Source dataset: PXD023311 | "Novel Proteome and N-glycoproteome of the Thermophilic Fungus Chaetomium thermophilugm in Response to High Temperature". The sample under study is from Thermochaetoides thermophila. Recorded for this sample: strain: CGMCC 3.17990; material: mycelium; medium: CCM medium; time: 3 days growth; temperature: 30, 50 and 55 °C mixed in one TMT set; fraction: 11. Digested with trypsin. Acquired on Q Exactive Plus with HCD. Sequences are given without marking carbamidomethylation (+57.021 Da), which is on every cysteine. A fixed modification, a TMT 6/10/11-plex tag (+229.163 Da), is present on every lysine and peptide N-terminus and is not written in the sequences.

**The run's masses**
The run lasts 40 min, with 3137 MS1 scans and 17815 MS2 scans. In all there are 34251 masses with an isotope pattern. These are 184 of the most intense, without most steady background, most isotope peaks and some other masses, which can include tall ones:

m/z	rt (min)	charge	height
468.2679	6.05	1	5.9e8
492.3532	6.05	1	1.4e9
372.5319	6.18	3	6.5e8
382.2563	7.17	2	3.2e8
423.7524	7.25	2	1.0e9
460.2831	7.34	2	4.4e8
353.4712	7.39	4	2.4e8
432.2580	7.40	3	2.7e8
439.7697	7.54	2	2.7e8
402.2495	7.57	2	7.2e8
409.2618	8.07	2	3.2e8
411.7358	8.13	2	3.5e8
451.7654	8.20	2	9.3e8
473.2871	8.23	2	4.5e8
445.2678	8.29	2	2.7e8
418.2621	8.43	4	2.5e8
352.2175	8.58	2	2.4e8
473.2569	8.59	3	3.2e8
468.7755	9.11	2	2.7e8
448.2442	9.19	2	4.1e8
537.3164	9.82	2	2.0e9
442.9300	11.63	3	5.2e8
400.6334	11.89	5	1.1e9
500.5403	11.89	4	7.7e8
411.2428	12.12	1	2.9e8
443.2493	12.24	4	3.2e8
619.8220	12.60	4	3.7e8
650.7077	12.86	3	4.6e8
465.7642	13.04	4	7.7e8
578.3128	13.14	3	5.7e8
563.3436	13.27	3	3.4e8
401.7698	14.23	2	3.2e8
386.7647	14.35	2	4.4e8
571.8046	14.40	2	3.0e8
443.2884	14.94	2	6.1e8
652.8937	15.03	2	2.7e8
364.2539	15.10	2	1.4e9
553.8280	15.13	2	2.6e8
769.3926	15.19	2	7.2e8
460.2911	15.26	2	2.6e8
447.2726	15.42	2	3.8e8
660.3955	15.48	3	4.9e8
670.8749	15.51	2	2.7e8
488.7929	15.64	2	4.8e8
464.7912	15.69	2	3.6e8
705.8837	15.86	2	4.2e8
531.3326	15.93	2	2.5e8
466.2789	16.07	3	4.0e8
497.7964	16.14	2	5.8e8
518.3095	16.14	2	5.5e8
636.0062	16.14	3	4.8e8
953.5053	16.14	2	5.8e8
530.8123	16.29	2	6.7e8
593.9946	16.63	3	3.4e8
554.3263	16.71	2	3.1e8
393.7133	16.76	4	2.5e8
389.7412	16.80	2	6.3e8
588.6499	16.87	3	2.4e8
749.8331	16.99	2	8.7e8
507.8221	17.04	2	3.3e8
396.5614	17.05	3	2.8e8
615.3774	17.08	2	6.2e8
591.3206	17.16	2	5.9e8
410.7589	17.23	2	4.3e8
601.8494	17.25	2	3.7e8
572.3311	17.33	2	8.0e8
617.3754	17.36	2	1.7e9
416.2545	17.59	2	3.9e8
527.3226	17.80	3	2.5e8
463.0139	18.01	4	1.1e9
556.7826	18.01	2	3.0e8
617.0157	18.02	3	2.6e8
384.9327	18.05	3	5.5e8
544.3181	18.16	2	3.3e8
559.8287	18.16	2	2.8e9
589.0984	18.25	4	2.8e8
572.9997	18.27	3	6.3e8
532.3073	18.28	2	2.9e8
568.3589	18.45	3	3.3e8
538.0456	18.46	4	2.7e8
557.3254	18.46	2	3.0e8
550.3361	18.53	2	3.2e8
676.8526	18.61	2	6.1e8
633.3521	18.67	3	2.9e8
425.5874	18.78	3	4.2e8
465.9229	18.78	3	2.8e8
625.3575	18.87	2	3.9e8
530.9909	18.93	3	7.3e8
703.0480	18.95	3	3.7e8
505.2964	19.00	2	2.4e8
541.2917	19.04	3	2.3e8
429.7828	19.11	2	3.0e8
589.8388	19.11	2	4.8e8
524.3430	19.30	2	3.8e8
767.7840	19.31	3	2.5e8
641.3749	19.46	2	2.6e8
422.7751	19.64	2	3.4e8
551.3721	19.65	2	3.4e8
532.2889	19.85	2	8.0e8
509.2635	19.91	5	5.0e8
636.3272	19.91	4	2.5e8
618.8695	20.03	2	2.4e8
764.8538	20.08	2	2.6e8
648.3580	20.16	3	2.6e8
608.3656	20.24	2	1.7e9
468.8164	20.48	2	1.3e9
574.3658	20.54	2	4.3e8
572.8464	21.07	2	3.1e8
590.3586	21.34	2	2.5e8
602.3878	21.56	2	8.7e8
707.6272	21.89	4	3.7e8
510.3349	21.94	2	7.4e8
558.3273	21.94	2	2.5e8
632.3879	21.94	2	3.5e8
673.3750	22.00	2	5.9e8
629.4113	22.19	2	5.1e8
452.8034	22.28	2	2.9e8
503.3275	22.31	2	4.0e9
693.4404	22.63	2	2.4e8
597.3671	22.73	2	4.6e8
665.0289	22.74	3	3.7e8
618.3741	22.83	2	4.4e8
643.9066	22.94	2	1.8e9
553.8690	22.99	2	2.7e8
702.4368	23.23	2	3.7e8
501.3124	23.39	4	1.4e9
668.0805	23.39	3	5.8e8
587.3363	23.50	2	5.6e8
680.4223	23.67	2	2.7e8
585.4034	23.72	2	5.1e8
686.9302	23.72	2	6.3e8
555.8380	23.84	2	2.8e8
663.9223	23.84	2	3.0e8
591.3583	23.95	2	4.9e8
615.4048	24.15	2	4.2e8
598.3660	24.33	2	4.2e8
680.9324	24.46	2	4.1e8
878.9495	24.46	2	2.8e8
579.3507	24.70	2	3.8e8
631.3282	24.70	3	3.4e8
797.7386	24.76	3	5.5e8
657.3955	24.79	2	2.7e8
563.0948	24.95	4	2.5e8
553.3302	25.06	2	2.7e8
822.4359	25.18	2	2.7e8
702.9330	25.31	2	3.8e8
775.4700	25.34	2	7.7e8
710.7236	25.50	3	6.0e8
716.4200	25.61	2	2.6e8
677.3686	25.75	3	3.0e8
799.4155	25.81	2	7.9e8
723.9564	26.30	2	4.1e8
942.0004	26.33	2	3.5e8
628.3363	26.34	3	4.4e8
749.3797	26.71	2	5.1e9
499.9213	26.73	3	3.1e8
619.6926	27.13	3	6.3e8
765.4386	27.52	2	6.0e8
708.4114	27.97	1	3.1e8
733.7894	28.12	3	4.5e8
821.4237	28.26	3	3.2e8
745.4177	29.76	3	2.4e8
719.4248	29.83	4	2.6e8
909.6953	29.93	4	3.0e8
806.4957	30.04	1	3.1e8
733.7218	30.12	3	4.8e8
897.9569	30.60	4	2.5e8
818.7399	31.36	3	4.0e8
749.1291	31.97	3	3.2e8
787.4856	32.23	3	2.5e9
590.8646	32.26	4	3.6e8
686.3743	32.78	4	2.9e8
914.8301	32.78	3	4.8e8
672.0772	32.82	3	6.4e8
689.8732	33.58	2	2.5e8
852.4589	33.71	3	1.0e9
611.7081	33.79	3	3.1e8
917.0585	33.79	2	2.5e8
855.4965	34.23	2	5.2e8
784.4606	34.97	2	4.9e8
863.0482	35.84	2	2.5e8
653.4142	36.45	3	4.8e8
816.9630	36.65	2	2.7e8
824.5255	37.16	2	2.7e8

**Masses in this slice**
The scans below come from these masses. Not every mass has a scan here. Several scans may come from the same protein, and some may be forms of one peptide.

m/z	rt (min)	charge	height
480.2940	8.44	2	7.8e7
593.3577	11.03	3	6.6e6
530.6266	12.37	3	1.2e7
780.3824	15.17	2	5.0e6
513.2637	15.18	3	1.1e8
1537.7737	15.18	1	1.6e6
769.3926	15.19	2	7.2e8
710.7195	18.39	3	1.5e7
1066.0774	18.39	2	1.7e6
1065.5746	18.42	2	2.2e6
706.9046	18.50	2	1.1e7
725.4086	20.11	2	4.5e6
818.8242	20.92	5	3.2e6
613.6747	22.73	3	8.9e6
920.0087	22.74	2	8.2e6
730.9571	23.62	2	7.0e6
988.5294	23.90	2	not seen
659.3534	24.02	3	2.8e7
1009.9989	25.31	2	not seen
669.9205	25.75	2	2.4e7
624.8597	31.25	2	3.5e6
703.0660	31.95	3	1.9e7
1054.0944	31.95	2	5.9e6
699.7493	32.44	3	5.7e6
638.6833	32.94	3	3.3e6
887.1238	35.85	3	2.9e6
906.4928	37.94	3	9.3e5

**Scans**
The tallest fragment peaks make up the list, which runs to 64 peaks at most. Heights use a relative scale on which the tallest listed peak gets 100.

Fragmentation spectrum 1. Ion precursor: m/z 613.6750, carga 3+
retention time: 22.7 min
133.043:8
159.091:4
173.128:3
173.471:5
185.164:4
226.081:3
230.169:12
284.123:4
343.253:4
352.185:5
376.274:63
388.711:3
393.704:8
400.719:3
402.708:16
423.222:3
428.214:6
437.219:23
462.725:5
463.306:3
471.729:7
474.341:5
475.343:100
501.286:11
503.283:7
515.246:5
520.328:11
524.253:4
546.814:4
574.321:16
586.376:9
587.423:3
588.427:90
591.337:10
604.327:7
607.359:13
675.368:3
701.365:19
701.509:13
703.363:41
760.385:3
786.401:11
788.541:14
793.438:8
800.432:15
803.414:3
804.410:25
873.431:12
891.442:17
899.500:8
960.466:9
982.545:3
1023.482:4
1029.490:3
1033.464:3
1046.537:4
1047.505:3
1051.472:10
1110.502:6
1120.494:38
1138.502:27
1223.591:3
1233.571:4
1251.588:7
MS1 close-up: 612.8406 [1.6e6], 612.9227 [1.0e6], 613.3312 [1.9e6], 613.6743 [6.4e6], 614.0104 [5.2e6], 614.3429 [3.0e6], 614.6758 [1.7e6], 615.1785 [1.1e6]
Interpretation: LCAETSCSIIVK - very high
From: Endonuclease (CTHT_0069470, G0SHB9, Chaetomium thermophilum)
Annotation:
imm(C(cam)): 133.043
cleaved tag: 230.169
b1: 343.253
y1: 376.274
y2: 475.343
b2: 503.283
b3: 574.321
y3: 588.427
a4: 675.368
y4: 701.509
b4: 703.363
b5-H2O: 786.401
y5: 788.541
b5: 804.410
b6-H2O: 873.431
b6: 891.442
a7: 1023.482
b7-H2O: 1033.464
b7: 1051.472
a8: 1110.502
b8-H2O: 1120.494
b8: 1138.502
a9: 1223.591
b9-H2O: 1233.571
b9: 1251.588

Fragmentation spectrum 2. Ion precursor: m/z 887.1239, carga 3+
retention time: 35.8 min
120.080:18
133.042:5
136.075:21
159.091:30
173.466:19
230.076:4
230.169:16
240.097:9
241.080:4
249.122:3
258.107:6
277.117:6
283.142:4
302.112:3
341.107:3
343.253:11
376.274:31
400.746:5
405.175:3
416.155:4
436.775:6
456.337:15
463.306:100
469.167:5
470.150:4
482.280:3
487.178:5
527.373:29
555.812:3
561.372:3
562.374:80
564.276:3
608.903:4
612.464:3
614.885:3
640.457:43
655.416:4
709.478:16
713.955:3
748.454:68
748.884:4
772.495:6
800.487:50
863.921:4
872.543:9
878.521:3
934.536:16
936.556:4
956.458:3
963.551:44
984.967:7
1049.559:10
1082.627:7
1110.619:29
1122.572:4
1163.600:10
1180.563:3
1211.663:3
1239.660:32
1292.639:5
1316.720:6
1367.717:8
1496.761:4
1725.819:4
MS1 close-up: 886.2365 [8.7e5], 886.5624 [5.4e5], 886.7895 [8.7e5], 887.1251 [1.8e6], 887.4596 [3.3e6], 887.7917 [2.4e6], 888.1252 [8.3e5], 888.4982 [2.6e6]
Interpretation: LIAICYFEQENDWWVSK - very high
From: Actin-related protein 2/3 complex subunit (CTHT_0054040, G0SBL8, Chaetomium thermophilum)
Annotation:
imm(F): 120.080
imm(C(cam)): 133.042
imm(Y): 136.075
imm(W): 159.091
int. ND: 230.076
cleaved tag: 230.169
int. EQ-H2O: 240.097
int. FE-CO: 249.122
int. EQ: 258.107
int. FE: 277.117
int. DW: 302.112
b1: 343.253
y1: 376.274
int. FEQ: 405.175
int. NDW: 416.155
b2: 456.337
y2: 463.306
int. QEND: 487.178
b3: 527.373
y3: 562.374
a4: 612.464
b4: 640.457
y4: 748.454
a5: 772.495
b5: 800.487
y5: 934.536
b6: 963.551
y6: 1049.559
a7: 1082.627
b7: 1110.619
y7: 1163.600
a8: 1211.663
b8: 1239.660
y8: 1292.639
b9: 1367.717
b10: 1496.761
b12: 1725.819

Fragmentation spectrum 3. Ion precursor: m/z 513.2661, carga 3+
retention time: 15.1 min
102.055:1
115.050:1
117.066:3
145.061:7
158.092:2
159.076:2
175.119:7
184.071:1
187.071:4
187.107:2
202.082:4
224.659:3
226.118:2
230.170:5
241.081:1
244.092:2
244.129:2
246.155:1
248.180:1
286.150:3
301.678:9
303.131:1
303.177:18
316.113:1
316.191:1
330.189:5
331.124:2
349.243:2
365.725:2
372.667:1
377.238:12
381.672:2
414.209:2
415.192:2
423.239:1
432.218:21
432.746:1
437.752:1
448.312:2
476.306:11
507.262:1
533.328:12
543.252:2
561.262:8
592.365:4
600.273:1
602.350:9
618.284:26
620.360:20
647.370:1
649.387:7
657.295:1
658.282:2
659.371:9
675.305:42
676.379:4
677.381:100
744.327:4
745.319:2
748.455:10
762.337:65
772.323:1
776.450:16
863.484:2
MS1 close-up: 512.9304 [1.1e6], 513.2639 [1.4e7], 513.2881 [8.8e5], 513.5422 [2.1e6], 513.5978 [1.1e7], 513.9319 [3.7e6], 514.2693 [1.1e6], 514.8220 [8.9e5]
Interpretation: FVGSGVSGGEEGAR - very high
From: 6-phosphogluconate dehydrogenase, decarboxylating (CTHT_0060270, G0SEZ8, Chaetomium thermophilum)
Annotation:
imm(E): 102.055
int. GG: 115.050
int. GS-CO: 117.066
int. GS: 145.061
y1-NH3: 158.092
int. GE-CO: 159.076
y1: 175.119
int. GSG-H2O: 184.071
int. GE: 187.071
int. VS: 187.107
int. GSG: 202.082
int. VGS-H2O: 226.118
cleaved tag: 230.170
int. GGE: 244.092
int. VGS: 244.129
y2: 246.155
y3-NH3: 286.150
y3: 303.177
int. GEE: 316.113
int. SGGE: 331.124
a1: 349.243
y8-H2O++: 372.667
b1: 377.238
y8++: 381.672
y4-H2O: 414.209
y4-NH3: 415.192
y4: 432.218
a2: 448.312
b2: 476.306
precursor-H2O+++: 507.262
b3: 533.328
y5-H2O: 543.252
y5: 561.262
a4: 592.365
y6-H2O: 600.273
b4-H2O: 602.350
y6: 618.284
b4: 620.360
a5: 649.387
y7-H2O: 657.295
y7-NH3: 658.282
b5-H2O: 659.371
y7: 675.305
b5: 677.381
y8-H2O: 744.327
a6: 748.455
y8: 762.337
b6: 776.450
b7: 863.484

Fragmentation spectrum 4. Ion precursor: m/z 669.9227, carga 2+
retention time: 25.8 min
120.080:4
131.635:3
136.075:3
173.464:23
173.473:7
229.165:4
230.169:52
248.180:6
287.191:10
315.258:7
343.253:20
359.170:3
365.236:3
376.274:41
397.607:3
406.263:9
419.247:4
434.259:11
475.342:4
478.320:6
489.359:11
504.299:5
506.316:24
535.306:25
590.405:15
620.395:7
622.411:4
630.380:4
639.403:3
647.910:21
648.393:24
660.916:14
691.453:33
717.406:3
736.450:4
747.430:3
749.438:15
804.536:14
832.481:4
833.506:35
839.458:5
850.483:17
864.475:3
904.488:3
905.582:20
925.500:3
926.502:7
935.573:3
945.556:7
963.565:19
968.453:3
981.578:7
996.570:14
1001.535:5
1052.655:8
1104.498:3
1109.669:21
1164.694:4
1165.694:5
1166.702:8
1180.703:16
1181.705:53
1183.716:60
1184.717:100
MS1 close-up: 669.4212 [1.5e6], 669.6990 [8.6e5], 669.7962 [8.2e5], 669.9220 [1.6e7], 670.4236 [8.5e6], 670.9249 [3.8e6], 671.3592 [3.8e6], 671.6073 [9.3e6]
Interpretation: GFTITTLK - very high
From: Uncharacterized protein (CTHT_0022450, G0S439, Chaetomium thermophilum)
Annotation:
imm(F): 120.080
cleaved tag: 230.169
b1: 287.191
y1: 376.274
a2: 406.263
b2: 434.259
y2: 489.359
b3: 535.306
y3: 590.405
a4: 620.395
b4-H2O: 630.380
b4: 648.393
precursor-H2O++: 660.916
y4: 691.453
b5: 749.438
y5: 804.536
b6-H2O: 832.481
b6: 850.483
y6: 905.582
a7: 935.573
b7-H2O: 945.556
b7: 963.565
y7: 1052.655
Likely interfering peptide: LYPNFVK, 2+, precursor 669.91. Ions: y2 475.342, b2 506.316, y3 622.411, b4 717.406, y4 736.450, y5 833.506, b5 864.475, y6 996.570

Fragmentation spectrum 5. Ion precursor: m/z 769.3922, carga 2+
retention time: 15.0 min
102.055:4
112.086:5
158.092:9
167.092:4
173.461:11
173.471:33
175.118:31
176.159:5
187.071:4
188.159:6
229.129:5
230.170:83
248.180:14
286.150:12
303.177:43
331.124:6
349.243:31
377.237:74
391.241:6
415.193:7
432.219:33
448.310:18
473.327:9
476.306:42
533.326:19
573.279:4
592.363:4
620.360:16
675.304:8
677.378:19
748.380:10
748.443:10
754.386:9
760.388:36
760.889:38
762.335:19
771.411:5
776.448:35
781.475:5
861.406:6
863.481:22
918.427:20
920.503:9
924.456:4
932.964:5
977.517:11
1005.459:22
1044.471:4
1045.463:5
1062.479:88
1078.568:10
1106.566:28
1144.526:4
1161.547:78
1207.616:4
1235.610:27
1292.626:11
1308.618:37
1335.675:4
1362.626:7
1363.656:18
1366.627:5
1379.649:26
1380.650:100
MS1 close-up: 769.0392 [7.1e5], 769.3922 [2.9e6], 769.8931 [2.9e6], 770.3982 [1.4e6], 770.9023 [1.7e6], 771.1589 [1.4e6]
Same neutral mass as scan 3, at another charge and at about the same time. Shared peaks include that scan's b5, b6, b7, y1, y3, y4, y7 and y8.
Interpretation: FVGSGVSGGEEGAR - very high
From: 6-phosphogluconate dehydrogenase, decarboxylating (CTHT_0060270, G0SEZ8, Chaetomium thermophilum)
Annotation:
imm(E): 102.055
imm(R-NH3): 112.086
y1-NH3: 158.092
y1: 175.118
int. GE: 187.071
y2-NH3: 229.129
cleaved tag: 230.170
y3-NH3: 286.150
y3: 303.177
int. SGGE: 331.124
a1: 349.243
b1: 377.237
y4-NH3: 415.193
y4: 432.219
a2: 448.310
b2: 476.306
b3: 533.326
a4: 592.363
b4: 620.360
y7: 675.304
b5: 677.378
precursor-H2O++: 760.388
precursor-H2O++ isotope: 760.889
y8: 762.335
b6: 776.448
y9: 861.406
b7: 863.481
y10: 918.427
b8: 920.503
b9: 977.517
y11: 1005.459
y12-H2O: 1044.471
y12: 1062.479
a10: 1078.568
b10: 1106.566
y13-NH3: 1144.526
y13: 1161.547
a11: 1207.616
b11: 1235.610
b12: 1292.626
a13: 1335.675
b13: 1363.656

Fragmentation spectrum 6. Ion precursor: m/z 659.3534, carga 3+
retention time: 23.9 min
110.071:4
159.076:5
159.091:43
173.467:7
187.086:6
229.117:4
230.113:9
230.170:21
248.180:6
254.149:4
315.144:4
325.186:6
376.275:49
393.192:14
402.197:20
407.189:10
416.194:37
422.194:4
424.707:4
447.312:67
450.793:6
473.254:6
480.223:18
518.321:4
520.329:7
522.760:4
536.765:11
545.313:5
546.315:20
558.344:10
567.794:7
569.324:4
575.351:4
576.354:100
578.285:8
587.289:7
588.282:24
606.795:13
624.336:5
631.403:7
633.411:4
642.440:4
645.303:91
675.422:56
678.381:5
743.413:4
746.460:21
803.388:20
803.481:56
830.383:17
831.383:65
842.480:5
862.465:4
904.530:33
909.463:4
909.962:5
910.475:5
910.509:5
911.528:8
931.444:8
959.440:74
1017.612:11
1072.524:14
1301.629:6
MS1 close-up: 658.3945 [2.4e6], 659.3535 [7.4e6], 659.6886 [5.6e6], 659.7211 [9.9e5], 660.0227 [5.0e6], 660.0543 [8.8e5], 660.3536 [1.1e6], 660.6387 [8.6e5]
Interpretation: GGEDGWQLTGAVEAK - very high
From: Actin-related protein 2/3 complex subunit (CTHT_0054040, G0SBL8, Chaetomium thermophilum)
Annotation:
int. TG: 159.076
imm(W): 159.091
int. VE: 229.117
int. TGA: 230.113
cleaved tag: 230.170
int. WQ: 315.144
y1: 376.275
y2: 447.312
b3: 473.254
y3-H2O: 558.344
y3: 576.354
b4: 588.282
b5: 645.303
y4: 675.422
y5: 746.460
a6: 803.388
y6: 803.481
b6: 831.383
y7: 904.530
a7: 931.444
b7: 959.440
y8: 1017.612
b8: 1072.524
b11: 1301.629

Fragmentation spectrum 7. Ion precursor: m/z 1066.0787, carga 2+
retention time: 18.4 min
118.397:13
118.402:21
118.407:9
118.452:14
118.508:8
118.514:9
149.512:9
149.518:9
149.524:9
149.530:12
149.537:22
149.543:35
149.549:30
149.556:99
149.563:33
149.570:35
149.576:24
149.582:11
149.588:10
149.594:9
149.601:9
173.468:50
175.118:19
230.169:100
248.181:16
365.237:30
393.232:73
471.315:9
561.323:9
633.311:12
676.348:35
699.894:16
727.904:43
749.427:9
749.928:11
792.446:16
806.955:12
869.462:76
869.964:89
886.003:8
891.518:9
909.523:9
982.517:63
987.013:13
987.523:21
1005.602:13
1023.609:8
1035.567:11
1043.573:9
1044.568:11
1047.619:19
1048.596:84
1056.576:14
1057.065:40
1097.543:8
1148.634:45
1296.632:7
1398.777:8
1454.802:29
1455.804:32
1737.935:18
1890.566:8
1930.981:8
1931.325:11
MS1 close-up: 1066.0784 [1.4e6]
Interpretation: YPADKDIHVNWTGR via the M+1 peak - very high
From: 6-phosphogluconate dehydrogenase, decarboxylating (CTHT_0060270, G0SEZ8, Chaetomium thermophilum)
Annotation:
y1: 175.118
cleaved tag: 230.169
a1: 365.237
b1: 393.232
b3: 561.323
y5: 633.311
b4: 676.348
b8++: 699.894
y10++: 727.904
b9++: 749.427
b9++ isotope: 749.928
y13++: 869.462
y13++ isotope: 869.964
y8: 982.517
precursor-H2O++: 1056.576
precursor-NH3++: 1057.065
y9: 1097.543
b6: 1148.634
b8: 1398.777
y10: 1454.802
y10 isotope: 1455.804
y13: 1737.935

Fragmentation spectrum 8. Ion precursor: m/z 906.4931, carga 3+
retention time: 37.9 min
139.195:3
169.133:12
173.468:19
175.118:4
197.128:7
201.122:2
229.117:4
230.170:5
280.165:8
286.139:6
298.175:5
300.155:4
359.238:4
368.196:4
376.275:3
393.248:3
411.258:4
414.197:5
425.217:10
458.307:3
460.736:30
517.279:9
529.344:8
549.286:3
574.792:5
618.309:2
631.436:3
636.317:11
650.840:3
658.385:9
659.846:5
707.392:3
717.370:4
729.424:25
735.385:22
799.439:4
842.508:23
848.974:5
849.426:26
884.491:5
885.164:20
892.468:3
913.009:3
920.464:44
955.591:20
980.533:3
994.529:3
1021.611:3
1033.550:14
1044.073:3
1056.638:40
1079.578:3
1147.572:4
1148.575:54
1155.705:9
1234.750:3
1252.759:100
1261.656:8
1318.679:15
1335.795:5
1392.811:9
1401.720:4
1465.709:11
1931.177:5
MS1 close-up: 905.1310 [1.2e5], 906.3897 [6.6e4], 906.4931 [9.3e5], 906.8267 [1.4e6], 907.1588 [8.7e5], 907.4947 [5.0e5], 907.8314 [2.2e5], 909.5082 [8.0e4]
Interpretation: W(+31.99)TSVNALDLGM(+15.99)PVTLIAEAVLAR - high
From: 6-phosphogluconate dehydrogenase, decarboxylating (CTHT_0060270, G0SEZ8, Chaetomium thermophilum)
Annotation:
int. PV-CO: 169.133
y1: 175.118
int. PV: 197.128
int. VT: 201.122
int. LD: 229.117
cleaved tag: 230.170
int. PVT-H2O: 280.165
int. DLG: 286.139
int. PVT: 298.175
int. ALD: 300.155
y3: 359.238
int. PVTL: 411.258
int. NALD: 414.197
y4: 458.307
y5: 529.344
b2: 549.286
b3-H2O: 618.309
b3: 636.317
y6: 658.385
a4: 707.392
b4-H2O: 717.370
y7: 729.424
b4: 735.385
y8: 842.508
b5: 849.426
precursor-CH4SO+++: 885.164
a6: 892.468
b6: 920.464
y9: 955.591
b7: 1033.550
y10: 1056.638
b8: 1148.575
y11: 1155.705
y12-H2O: 1234.750
y12: 1252.759
b9: 1261.656
b10: 1318.679
y13-CH4SO: 1335.795
y14-CH4SO: 1392.811
b11-CH4SO: 1401.720
b11: 1465.709

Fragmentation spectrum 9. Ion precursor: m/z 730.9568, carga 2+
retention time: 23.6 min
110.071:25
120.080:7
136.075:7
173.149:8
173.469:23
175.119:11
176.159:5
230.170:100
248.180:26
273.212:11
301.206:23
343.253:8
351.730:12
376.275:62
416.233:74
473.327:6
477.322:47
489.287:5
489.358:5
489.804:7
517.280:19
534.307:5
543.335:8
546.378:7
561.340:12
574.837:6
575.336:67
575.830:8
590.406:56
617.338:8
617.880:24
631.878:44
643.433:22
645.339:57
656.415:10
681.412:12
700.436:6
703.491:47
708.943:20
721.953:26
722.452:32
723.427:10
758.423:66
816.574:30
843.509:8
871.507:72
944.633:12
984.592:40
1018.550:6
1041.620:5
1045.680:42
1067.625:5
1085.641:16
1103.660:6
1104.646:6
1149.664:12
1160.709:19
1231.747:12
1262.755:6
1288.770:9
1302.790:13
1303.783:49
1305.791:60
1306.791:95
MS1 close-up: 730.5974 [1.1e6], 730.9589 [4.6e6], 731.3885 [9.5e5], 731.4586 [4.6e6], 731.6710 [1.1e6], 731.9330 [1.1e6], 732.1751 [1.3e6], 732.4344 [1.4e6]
Interpretation: ADTQLLLTK - very high
From: GTP-binding protein 1-like protein (CTHT_0071710, G0SFQ3, Chaetomium thermophilum)
Annotation:
cleaved tag: 230.170
a1: 273.212
b1: 301.206
y1: 376.275
b2: 416.233
y2: 477.322
a3: 489.287
b3: 517.280
y3: 590.406
b4: 645.339
y4: 703.491
precursor-H2O++: 721.953
precursor-H2O++ isotope: 722.452
b5: 758.423
y5: 816.574
a6: 843.509
b6: 871.507
y6: 944.633
b7: 984.592
y7: 1045.680
b8-H2O: 1067.625
b8: 1085.641
y8: 1160.709

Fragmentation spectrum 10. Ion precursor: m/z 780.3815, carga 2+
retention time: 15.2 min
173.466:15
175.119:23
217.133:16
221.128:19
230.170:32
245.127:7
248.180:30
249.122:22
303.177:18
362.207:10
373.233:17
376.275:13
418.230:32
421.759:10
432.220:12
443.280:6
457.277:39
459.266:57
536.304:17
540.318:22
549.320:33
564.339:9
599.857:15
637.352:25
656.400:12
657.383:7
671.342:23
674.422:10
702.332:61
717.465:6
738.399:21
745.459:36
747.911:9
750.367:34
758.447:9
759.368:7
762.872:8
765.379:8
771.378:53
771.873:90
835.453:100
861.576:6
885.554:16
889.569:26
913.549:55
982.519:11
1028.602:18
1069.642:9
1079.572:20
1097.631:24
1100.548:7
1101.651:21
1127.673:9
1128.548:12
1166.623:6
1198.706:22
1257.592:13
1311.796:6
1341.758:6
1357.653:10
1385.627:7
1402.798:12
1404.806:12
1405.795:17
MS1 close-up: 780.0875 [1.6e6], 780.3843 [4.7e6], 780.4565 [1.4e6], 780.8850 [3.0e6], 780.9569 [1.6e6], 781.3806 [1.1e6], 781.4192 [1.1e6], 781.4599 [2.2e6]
Interpretation: unidentified

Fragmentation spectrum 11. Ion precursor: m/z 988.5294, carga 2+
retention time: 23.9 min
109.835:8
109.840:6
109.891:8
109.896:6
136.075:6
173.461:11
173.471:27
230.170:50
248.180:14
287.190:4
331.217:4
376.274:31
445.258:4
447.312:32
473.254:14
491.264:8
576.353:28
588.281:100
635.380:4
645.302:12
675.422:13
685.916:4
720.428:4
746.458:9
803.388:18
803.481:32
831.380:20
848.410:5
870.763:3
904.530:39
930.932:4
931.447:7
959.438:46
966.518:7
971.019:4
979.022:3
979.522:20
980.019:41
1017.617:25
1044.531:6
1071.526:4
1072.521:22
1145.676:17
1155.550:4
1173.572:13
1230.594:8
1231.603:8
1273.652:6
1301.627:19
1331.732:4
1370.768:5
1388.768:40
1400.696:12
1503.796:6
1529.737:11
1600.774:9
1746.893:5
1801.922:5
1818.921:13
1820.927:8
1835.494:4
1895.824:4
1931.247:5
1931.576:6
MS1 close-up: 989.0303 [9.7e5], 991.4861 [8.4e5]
Same neutral mass as scan 6, at another charge and at about the same time. Shared peaks include scan 6's y1, y2, y3, y4, y5, y6, y7 and y8.
Interpretation: GGEDGWQLTGAVEAK - very high
From: Actin-related protein 2/3 complex subunit (CTHT_0054040, G0SBL8, Chaetomium thermophilum)
Annotation:
cleaved tag: 230.170
b1: 287.190
y1: 376.274
a3: 445.258
y2: 447.312
b3: 473.254
y3: 576.353
b4: 588.281
b5: 645.302
y4: 675.422
y5: 746.458
a6: 803.388
y6: 803.481
b6: 831.380
y7: 904.530
a7: 931.447
b7: 959.438
precursor-H2O++: 979.522
precursor-NH3++: 980.019
y8: 1017.617
a8: 1044.531
b8: 1072.521
y9: 1145.676
b9-H2O: 1155.550
b9: 1173.572
b10: 1230.594
b10 isotope: 1231.603
b11: 1301.627
y11-H2O: 1370.768
y11: 1388.768
b12: 1400.696
y12: 1503.796
b13: 1529.737
b14: 1600.774

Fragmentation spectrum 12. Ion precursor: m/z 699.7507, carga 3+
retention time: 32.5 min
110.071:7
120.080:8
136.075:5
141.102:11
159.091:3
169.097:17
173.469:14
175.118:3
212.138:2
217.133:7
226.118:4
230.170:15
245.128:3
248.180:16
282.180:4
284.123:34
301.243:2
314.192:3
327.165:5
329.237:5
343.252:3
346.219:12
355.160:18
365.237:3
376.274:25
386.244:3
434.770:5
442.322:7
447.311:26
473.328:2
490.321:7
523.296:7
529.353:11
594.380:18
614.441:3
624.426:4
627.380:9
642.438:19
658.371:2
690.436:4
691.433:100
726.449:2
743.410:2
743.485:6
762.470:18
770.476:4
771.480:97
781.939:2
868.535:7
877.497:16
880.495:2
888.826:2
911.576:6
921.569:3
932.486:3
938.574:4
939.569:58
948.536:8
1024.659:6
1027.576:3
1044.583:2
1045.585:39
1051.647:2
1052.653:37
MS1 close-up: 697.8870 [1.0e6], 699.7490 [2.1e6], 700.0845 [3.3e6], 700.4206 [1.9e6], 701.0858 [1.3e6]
Interpretation: VLSLEPALPADAPFAK - very high
From: Peroxisomal ATPase PEX1 (CTHT_0057230, G0SCH3, Chaetomium thermophilum)
Annotation:
imm(F): 120.080
int. PA-CO: 141.102
int. PA: 169.097
int. PF-CO: 217.133
cleaved tag: 230.170
int. PF: 245.128
int. PAL: 282.180
int. PAD: 284.123
a1: 301.243
b1: 329.237
y4++: 346.219
int. PADA: 355.160
y1: 376.274
b2: 442.322
y2: 447.311
y8++: 523.296
b3: 529.353
y3: 594.380
a4: 614.441
b4-H2O: 624.426
b4: 642.438
y4: 691.433
a5: 743.485
y5: 762.470
b5: 771.480
b6: 868.535
y6: 877.497
a7: 911.576
b7: 939.569
y7: 948.536
a8: 1024.659
y8-H2O: 1027.576
y8: 1045.585
b8: 1052.653

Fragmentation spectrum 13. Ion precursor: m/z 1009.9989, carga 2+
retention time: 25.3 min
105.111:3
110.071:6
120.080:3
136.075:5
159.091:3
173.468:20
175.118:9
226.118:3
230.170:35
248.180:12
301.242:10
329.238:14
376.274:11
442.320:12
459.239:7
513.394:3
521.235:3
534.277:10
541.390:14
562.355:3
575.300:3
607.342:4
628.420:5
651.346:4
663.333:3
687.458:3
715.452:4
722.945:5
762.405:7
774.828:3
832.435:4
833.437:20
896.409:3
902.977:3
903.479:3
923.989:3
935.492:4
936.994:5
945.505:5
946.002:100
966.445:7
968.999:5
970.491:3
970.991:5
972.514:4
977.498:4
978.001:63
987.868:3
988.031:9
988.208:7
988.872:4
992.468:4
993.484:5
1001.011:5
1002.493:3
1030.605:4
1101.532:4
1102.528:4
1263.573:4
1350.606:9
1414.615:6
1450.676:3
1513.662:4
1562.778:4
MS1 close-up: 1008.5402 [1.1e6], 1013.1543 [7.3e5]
Interpretation: VLVSSM(+15.99)TM(+15.99)EEIFSER - very high
From: Band 7 domain-containing protein (CTHT_0019930, G0S372, Chaetomium thermophilum)
Annotation:
imm(F): 120.080
y1: 175.118
cleaved tag: 230.170
a1: 301.242
b1: 329.238
b2: 442.320
a3: 513.394
y4-NH3: 521.235
b3: 541.390
b4: 628.420
y5: 651.346
a5: 687.458
b5: 715.452
precursor-CH4SO++: 978.001
y8-CH4SO: 992.468
y12-CH4SO: 1414.615

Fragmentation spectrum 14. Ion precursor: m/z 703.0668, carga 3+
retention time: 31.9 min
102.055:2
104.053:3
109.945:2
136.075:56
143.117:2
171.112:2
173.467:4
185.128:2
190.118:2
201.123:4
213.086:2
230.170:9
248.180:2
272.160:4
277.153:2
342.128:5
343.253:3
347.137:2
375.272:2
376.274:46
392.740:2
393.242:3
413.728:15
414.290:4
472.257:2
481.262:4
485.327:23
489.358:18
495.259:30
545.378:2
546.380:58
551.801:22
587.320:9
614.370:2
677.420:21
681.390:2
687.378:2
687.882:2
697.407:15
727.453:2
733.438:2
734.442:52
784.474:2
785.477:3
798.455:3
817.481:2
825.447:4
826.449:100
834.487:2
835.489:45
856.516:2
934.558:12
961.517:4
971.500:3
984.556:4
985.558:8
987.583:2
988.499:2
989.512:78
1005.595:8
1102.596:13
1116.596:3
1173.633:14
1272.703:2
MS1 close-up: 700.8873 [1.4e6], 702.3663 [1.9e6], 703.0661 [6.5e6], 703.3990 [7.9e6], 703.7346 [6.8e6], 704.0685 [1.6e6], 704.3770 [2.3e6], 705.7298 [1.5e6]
Interpretation: IAAPDEYLAVTGMGIK - very high
From: Band 7 domain-containing protein (CTHT_0019930, G0S372, Chaetomium thermophilum)
Annotation:
imm(E): 102.055
imm(M): 104.053
imm(Y): 136.075
int. AV-CO: 143.117
int. AV: 171.112
int. LA: 185.128
int. VT: 201.123
int. PD: 213.086
cleaved tag: 230.170
int. AVT: 272.160
int. YL: 277.153
int. PDE: 342.128
b1: 343.253
int. TGMG: 347.137
y1: 376.274
b2: 414.290
b3: 485.327
y2: 489.358
y3: 546.380
y4: 677.420
b5: 697.407
y5: 734.442
a6: 798.455
y6-H2O: 817.481
b6: 826.449
y6: 835.489
y7: 934.558
a7: 961.517
b7-H2O: 971.500
y8-H2O: 987.583
b7: 989.512
y8: 1005.595
b8: 1102.596
b9: 1173.633
b10: 1272.703

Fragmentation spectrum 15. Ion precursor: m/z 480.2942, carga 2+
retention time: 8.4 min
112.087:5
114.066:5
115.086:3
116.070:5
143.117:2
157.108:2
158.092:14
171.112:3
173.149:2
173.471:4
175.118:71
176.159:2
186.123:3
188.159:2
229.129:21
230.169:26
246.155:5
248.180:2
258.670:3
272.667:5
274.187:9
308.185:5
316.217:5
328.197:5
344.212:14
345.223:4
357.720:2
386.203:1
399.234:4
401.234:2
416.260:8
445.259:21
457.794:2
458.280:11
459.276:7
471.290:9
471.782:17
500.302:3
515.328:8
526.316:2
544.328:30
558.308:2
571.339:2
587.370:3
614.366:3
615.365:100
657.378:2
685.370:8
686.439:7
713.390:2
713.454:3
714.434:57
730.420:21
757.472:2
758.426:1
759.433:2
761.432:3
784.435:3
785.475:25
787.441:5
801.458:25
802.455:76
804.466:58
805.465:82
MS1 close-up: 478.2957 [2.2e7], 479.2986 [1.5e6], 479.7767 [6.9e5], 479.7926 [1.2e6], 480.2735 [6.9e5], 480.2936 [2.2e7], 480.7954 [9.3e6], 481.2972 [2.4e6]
Interpretation: NTVAVAR - very high
From: Actin-related protein 2/3 complex subunit (CTHT_0054040, G0SBL8, Chaetomium thermophilum)
Annotation:
imm(R-NH3): 112.087
int. VA-CO: 143.117
y1-H2O: 157.108
y1-NH3: 158.092
int. VA: 171.112
y1: 175.118
y2-NH3: 229.129
cleaved tag: 230.169
y2: 246.155
a1: 316.217
y3-NH3: 328.197
b1: 344.212
y3: 345.223
y4-NH3: 399.234
y4: 416.260
b2: 445.259
precursor-H2O++: 471.290
precursor-NH3++: 471.782
y5: 515.328
b3-H2O: 526.316
b3: 544.328
a4: 587.370
b4: 615.365
a5: 686.439
b5: 714.434
a6: 757.472
b6: 785.475

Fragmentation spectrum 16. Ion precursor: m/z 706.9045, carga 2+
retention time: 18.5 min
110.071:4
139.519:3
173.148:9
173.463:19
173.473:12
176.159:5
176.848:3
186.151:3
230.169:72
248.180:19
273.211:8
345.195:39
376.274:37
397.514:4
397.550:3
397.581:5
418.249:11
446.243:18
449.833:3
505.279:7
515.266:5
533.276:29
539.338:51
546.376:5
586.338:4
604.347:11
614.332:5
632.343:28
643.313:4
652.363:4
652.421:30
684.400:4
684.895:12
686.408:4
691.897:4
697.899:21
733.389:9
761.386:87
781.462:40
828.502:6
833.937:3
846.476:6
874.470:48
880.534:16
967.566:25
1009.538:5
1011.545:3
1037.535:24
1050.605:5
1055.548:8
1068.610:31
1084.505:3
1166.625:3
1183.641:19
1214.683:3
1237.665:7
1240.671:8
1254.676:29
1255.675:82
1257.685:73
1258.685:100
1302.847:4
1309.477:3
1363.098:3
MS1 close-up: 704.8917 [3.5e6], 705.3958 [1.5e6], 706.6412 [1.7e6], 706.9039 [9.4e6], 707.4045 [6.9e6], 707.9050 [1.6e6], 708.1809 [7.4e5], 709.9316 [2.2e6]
Interpretation: DTSVEIYK - very high
From: Actin-related protein 2/3 complex subunit (CTHT_0054040, G0SBL8, Chaetomium thermophilum)
Annotation:
cleaved tag: 230.169
b1: 345.195
y1: 376.274
a2: 418.249
b2: 446.243
a3: 505.279
b3-H2O: 515.266
b3: 533.276
y2: 539.338
a4: 604.347
b4-H2O: 614.332
b4: 632.343
y3: 652.421
precursor-H2O++: 697.899
a5: 733.389
b5: 761.386
y4: 781.462
a6: 846.476
b6: 874.470
y5: 880.534
y6: 967.566
a7: 1009.538
b7: 1037.535
y7-H2O: 1050.605
y7: 1068.610

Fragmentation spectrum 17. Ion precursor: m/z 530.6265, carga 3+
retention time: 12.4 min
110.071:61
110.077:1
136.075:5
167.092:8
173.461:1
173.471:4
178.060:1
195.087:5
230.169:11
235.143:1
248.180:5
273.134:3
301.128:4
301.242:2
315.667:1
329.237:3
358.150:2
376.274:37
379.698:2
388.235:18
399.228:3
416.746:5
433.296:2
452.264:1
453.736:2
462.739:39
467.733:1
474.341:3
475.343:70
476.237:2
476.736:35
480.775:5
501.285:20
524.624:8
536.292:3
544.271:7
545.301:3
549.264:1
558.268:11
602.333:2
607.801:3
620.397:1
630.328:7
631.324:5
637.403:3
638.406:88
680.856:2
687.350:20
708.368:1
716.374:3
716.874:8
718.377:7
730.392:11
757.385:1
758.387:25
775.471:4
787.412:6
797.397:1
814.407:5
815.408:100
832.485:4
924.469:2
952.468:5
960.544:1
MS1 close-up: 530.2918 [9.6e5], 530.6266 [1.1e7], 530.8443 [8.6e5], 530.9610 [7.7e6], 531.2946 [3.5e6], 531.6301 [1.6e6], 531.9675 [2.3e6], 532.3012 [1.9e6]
Interpretation: VGDEGAGHYVK - very high
From: 6-phosphogluconate dehydrogenase, decarboxylating (CTHT_0060270, G0SEZ8, Chaetomium thermophilum)
Annotation:
imm(H): 110.071
imm(Y): 136.075
int. GH-CO: 167.092
int. GH: 195.087
cleaved tag: 230.169
int. HY-CO: 273.134
int. HY: 301.128
a1: 301.242
b1: 329.237
int. GHY: 358.150
y1: 376.274
y4++: 388.235
y5++: 416.746
y6++: 452.264
b8-H2O++: 467.733
y2: 475.343
b8++: 476.736
y7++: 480.775
b3: 501.285
precursor-H2O+++: 524.624
y8-H2O++: 536.292
y8++: 545.301
b9-H2O++: 549.264
b9++: 558.268
a4: 602.333
b10++: 607.801
y3-H2O: 620.397
b4: 630.328
y10++: 631.324
y3: 638.406
b5: 687.350
a6: 730.392
b6: 758.387
y4: 775.471
a7: 787.412
b7-H2O: 797.397
b7: 815.408
y5: 832.485
a8: 924.469
b8: 952.468
y7: 960.544

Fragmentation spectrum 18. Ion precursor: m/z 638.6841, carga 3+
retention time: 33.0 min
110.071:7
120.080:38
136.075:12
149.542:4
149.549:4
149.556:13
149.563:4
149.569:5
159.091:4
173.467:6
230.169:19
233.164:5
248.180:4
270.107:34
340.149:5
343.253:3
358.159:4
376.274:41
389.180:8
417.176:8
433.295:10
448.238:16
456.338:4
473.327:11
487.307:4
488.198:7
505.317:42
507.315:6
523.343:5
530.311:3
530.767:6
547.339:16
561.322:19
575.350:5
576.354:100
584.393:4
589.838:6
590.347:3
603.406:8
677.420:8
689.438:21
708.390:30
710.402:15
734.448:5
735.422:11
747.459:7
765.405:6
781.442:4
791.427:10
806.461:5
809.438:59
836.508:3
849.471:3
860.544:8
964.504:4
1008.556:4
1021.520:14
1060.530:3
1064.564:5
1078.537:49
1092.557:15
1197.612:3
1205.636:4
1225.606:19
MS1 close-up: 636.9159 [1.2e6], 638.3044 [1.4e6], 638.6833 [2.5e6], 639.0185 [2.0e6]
Interpretation: W(+31.99)LFTPGDFIAEK - high
From: SPRY domain-containing protein (CTHT_0073680, G0SHX2, Chaetomium thermophilum)
Annotation:
imm(F): 120.080
imm(W): 159.091
cleaved tag: 230.169
int. PGD: 270.107
y1: 376.274
int. PGDF: 417.176
b1: 448.238
y2-H2O: 487.307
y2: 505.317
b2: 561.322
y3: 576.354
y4: 689.438
b3: 708.390
a4: 781.442
b4-H2O: 791.427
b4: 809.438
y5: 836.508
y7: 1008.556
b7-H2O: 1060.530
b7: 1078.537
a8: 1197.612
b8: 1225.606

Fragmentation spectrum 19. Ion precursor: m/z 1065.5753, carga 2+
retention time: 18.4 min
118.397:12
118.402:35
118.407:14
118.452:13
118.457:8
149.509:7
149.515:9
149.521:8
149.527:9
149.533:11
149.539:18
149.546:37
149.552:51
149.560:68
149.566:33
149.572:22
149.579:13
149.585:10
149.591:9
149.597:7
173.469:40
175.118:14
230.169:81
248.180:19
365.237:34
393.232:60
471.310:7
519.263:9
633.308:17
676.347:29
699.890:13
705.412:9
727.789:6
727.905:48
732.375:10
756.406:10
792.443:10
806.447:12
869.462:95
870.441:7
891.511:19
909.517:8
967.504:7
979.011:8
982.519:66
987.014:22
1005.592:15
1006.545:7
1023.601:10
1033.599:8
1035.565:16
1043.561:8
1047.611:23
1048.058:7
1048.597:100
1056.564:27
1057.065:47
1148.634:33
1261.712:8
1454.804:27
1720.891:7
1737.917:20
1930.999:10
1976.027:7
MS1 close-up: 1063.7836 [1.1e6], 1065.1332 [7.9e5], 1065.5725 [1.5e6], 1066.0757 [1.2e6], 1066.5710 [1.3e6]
Interpretation: YPADKDIHVNWTGR - very high
From: 6-phosphogluconate dehydrogenase, decarboxylating (CTHT_0060270, G0SEZ8, Chaetomium thermophilum)
Annotation:
y1: 175.118
cleaved tag: 230.169
a1: 365.237
b1: 393.232
y4: 519.263
y5: 633.308
b4: 676.347
b8++: 699.890
y10++: 727.905
y6: 732.375
int. PADKD: 756.406
b10++: 806.447
y13++: 869.462
y8: 982.519
b5: 1033.599
precursor-H2O++: 1056.564
precursor-NH3++: 1057.065
b6: 1148.634
b7: 1261.712
y10: 1454.804
y13-NH3: 1720.891
y13: 1737.917

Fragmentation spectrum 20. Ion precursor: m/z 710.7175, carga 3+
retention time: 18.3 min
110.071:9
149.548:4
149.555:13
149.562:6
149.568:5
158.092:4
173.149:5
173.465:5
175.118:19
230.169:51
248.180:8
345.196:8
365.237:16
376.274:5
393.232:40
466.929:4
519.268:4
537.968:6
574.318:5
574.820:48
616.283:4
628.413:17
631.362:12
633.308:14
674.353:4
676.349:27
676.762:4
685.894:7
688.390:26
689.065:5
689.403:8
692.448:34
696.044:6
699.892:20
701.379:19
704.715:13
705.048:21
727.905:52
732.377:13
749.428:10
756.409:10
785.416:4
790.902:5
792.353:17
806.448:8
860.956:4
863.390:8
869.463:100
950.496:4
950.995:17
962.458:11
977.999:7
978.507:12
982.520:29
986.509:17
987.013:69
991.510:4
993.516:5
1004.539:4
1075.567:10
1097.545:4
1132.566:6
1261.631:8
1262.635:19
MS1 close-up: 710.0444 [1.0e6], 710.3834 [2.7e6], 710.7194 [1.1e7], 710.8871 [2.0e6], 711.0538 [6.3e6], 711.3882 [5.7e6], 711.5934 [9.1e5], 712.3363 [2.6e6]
The same neutral mass as scan 19, at another charge and at about the same time. The peaks in common include scan 19's b10++, y1, y4, y5, y6, y8, y10++ and y13++.
Interpretation: YPADKDIHVNWTGR - very high
From: 6-phosphogluconate dehydrogenase, decarboxylating (CTHT_0060270, G0SEZ8, Chaetomium thermophilum)
Annotation:
imm(H): 110.071
y1-NH3: 158.092
y1: 175.118
cleaved tag: 230.169
a1: 365.237
b1: 393.232
y4: 519.268
b6++: 574.820
y5-NH3: 616.283
b7++: 631.362
y5: 633.308
b4: 676.349
b8++: 699.892
precursor-H2O+++: 704.715
precursor-NH3+++: 705.048
y10++: 727.905
y6: 732.377
b9++: 749.428
int. PADKD: 756.409
y11++: 785.416
b10++: 806.448
y13-NH3++: 860.956
y13++: 869.463
y8: 982.520
y9: 1097.545

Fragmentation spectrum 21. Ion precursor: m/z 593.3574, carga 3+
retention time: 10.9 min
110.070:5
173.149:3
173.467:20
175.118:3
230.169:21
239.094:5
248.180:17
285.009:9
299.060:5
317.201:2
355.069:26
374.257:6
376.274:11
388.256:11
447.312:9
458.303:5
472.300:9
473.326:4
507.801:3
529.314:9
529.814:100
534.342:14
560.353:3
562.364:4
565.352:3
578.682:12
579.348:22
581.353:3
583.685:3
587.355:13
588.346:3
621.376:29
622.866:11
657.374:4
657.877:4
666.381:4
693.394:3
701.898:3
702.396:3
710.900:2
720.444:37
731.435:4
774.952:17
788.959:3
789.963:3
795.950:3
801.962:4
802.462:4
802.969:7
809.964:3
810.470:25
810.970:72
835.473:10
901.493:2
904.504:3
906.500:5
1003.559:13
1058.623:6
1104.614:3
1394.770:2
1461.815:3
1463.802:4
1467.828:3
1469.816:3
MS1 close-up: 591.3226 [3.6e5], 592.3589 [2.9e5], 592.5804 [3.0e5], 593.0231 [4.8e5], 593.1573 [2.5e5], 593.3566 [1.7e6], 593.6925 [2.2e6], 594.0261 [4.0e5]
Interpretation: SKTPADVSSAK - very high
From: Putative RNA binding protein (CTHT_0073330, G0SHT8, Chaetomium thermophilum)
Annotation:
cleaved tag: 230.169
b1: 317.201
y1: 376.274
b3++: 388.256
y2: 447.312
b5++: 472.300
b6++: 529.814
y3: 534.342
b7++: 579.348
precursor-H2O+++: 587.355
y4: 621.376
b8++: 622.866
b9-H2O++: 657.374
b9-H2O++ isotope: 657.877
b9++: 666.381
b10++: 701.898
b10++ isotope: 702.396
y5: 720.444
y10++: 731.435
y6: 835.473
y7: 906.500
y8: 1003.559
b6: 1058.623
y9: 1104.614

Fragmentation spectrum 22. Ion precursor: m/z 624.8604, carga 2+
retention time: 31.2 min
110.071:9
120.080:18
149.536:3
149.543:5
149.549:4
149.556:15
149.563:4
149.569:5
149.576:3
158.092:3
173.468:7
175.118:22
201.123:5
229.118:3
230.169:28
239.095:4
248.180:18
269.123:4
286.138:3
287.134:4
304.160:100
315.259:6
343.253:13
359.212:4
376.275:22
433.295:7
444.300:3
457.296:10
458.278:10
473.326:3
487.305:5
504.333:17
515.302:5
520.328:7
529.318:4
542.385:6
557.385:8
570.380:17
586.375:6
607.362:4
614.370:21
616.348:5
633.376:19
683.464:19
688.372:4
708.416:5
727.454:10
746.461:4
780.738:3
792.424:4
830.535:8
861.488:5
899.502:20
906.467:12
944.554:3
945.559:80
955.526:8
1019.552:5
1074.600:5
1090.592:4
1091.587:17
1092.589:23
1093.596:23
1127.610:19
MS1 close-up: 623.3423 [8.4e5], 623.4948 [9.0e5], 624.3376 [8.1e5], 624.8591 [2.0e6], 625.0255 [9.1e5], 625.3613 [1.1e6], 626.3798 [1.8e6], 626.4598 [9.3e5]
Interpretation: LNLLFDER - very high
From: SAGA complex subunit Spt7 (CTHT_0016160, G0S267, Chaetomium thermophilum)
Annotation:
imm(F): 120.080
y1-NH3: 158.092
y1: 175.118
cleaved tag: 230.169
y2-NH3: 287.134
y2: 304.160
a1: 315.259
b1: 343.253
b2: 457.296
a3: 542.385
b3: 570.380
precursor-NH3++: 616.348
b4: 683.464
y6: 792.424
b5: 830.535
y7: 906.467
b6: 945.559
b7: 1074.600

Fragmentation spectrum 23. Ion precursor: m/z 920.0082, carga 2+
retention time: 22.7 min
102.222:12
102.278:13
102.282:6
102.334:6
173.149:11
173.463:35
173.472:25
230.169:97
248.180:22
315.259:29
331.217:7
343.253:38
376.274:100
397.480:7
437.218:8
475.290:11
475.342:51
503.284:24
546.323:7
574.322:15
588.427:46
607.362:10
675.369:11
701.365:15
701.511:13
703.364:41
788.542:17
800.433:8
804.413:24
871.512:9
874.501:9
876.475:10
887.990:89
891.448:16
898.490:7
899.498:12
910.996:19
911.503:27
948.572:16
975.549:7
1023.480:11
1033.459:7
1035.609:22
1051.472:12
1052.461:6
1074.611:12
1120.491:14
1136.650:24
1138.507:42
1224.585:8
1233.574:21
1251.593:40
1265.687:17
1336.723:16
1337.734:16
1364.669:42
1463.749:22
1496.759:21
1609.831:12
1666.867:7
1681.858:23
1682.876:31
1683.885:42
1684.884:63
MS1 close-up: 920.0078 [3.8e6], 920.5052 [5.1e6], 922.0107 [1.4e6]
The same neutral mass as scan 1, at another charge and at about the same time. Shared peaks include that scan's b7, b8, b9, y1, y2, y3, y4 and y5.
Interpretation: LCAETSCSIIVK - very high
From: Endonuclease (CTHT_0069470, G0SHB9, Chaetomium thermophilum)
Annotation:
cleaved tag: 230.169
a1: 315.259
b1: 343.253
y1: 376.274
a2: 475.290
y2: 475.342
b2: 503.284
a3: 546.323
b3: 574.322
y3: 588.427
a4: 675.369
y4: 701.511
b4: 703.364
y5: 788.542
b5: 804.413
b6: 891.448
precursor-H2O++: 910.996
precursor-NH3++: 911.503
y6: 948.572
a7: 1023.480
b7-H2O: 1033.459
y7: 1035.609
b7: 1051.472
b8-H2O: 1120.491
y8: 1136.650
b8: 1138.507
b9-H2O: 1233.574
b9: 1251.593
y9: 1265.687
y10: 1336.723
y10 isotope: 1337.734
b10: 1364.669
b11: 1463.749
y11: 1496.759
Likely interfering peptide: TSPADVVM(+15.99)WSGSK, 2+, precursor 919.99. Ions: y4 607.362, b5 701.365, b6 800.433, b7 899.498

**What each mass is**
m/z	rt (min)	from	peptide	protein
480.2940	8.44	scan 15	NTVAVAR	Actin-related protein 2/3 complex subunit (G0SBL8)
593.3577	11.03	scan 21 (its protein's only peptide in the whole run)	SKTPADVSSAK	Putative RNA binding protein (G0SHT8) (rests on one peptide)
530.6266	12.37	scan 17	VGDEGAGHYVK	6-phosphogluconate dehydrogenase, decarboxylating (G0SEZ8)
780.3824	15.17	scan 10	unlabelled	-
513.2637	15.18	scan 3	FVGSGVSGGEEGAR	6-phosphogluconate dehydrogenase, decarboxylating (G0SEZ8)
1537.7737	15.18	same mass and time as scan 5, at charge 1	FVGSGVSGGEEGAR	6-phosphogluconate dehydrogenase, decarboxylating (G0SEZ8)
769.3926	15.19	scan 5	FVGSGVSGGEEGAR	6-phosphogluconate dehydrogenase, decarboxylating (G0SEZ8)
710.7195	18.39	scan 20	YPADKDIHVNWTGR	6-phosphogluconate dehydrogenase, decarboxylating (G0SEZ8)
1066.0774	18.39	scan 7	YPADKDIHVNWTGR via the M+1 peak	6-phosphogluconate dehydrogenase, decarboxylating (G0SEZ8)
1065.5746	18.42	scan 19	YPADKDIHVNWTGR	6-phosphogluconate dehydrogenase, decarboxylating (G0SEZ8)
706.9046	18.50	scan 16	DTSVEIYK	Actin-related protein 2/3 complex subunit (G0SBL8)
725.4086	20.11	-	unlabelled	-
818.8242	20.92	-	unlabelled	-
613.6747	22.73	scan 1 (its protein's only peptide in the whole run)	LCAETSCSIIVK	Endonuclease (G0SHB9) (rests on one peptide)
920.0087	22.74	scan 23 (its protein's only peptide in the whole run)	LCAETSCSIIVK	Endonuclease (G0SHB9) (rests on one peptide)
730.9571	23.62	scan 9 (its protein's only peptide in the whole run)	ADTQLLLTK	GTP-binding protein 1-like protein (G0SFQ3) (rests on one peptide)
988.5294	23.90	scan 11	GGEDGWQLTGAVEAK	Actin-related protein 2/3 complex subunit (G0SBL8)
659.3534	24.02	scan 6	GGEDGWQLTGAVEAK	Actin-related protein 2/3 complex subunit (G0SBL8)
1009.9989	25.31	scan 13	VLVSSM(+15.99)TM(+15.99)EEIFSER	Band 7 domain-containing protein (G0S372)
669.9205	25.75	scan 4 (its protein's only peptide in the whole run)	GFTITTLK	Uncharacterized protein (G0S439) (rests on one peptide)
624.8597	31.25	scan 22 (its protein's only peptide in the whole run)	LNLLFDER	SAGA complex subunit Spt7 (G0S267) (rests on one peptide)
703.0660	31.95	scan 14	IAAPDEYLAVTGMGIK	Band 7 domain-containing protein (G0S372)
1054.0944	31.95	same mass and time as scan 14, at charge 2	IAAPDEYLAVTGMGIK	Band 7 domain-containing protein (G0S372)
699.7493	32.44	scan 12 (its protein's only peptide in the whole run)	VLSLEPALPADAPFAK	Peroxisomal ATPase PEX1 (G0SCH3) (rests on one peptide)
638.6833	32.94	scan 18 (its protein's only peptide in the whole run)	W(+31.99)LFTPGDFIAEK	SPRY domain-containing protein (G0SHX2) (rests on one peptide)
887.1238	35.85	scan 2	LIAICYFEQENDWWVSK	Actin-related protein 2/3 complex subunit (G0SBL8)
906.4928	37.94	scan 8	W(+31.99)TSVNALDLGM(+15.99)PVTLIAEAVLAR	6-phosphogluconate dehydrogenase, decarboxylating (G0SEZ8)

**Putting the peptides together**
- Scans 2, 6, 11, 15 and 16: 4 peptides of Actin-related protein 2/3 complex subunit (CTHT_0054040, G0SBL8, Chaetomium thermophilum). These scans cover residues 24-38, 114-130 and 272-286 of its 357 residues.
- Scans 3, 5, 7, 8, 17, 19 and 20: 4 peptides of 6-phosphogluconate dehydrogenase, decarboxylating (CTHT_0060270, G0SEZ8, Chaetomium thermophilum). These scans cover residues 161-174, 211-221, 303-325 and 504-517 of its 528 residues.
- Scans 13 and 14: 2 peptides of Band 7 domain-containing protein (CTHT_0019930, G0S372, Chaetomium thermophilum). These scans cover residues 7-22 and 151-165 of its 582 residues.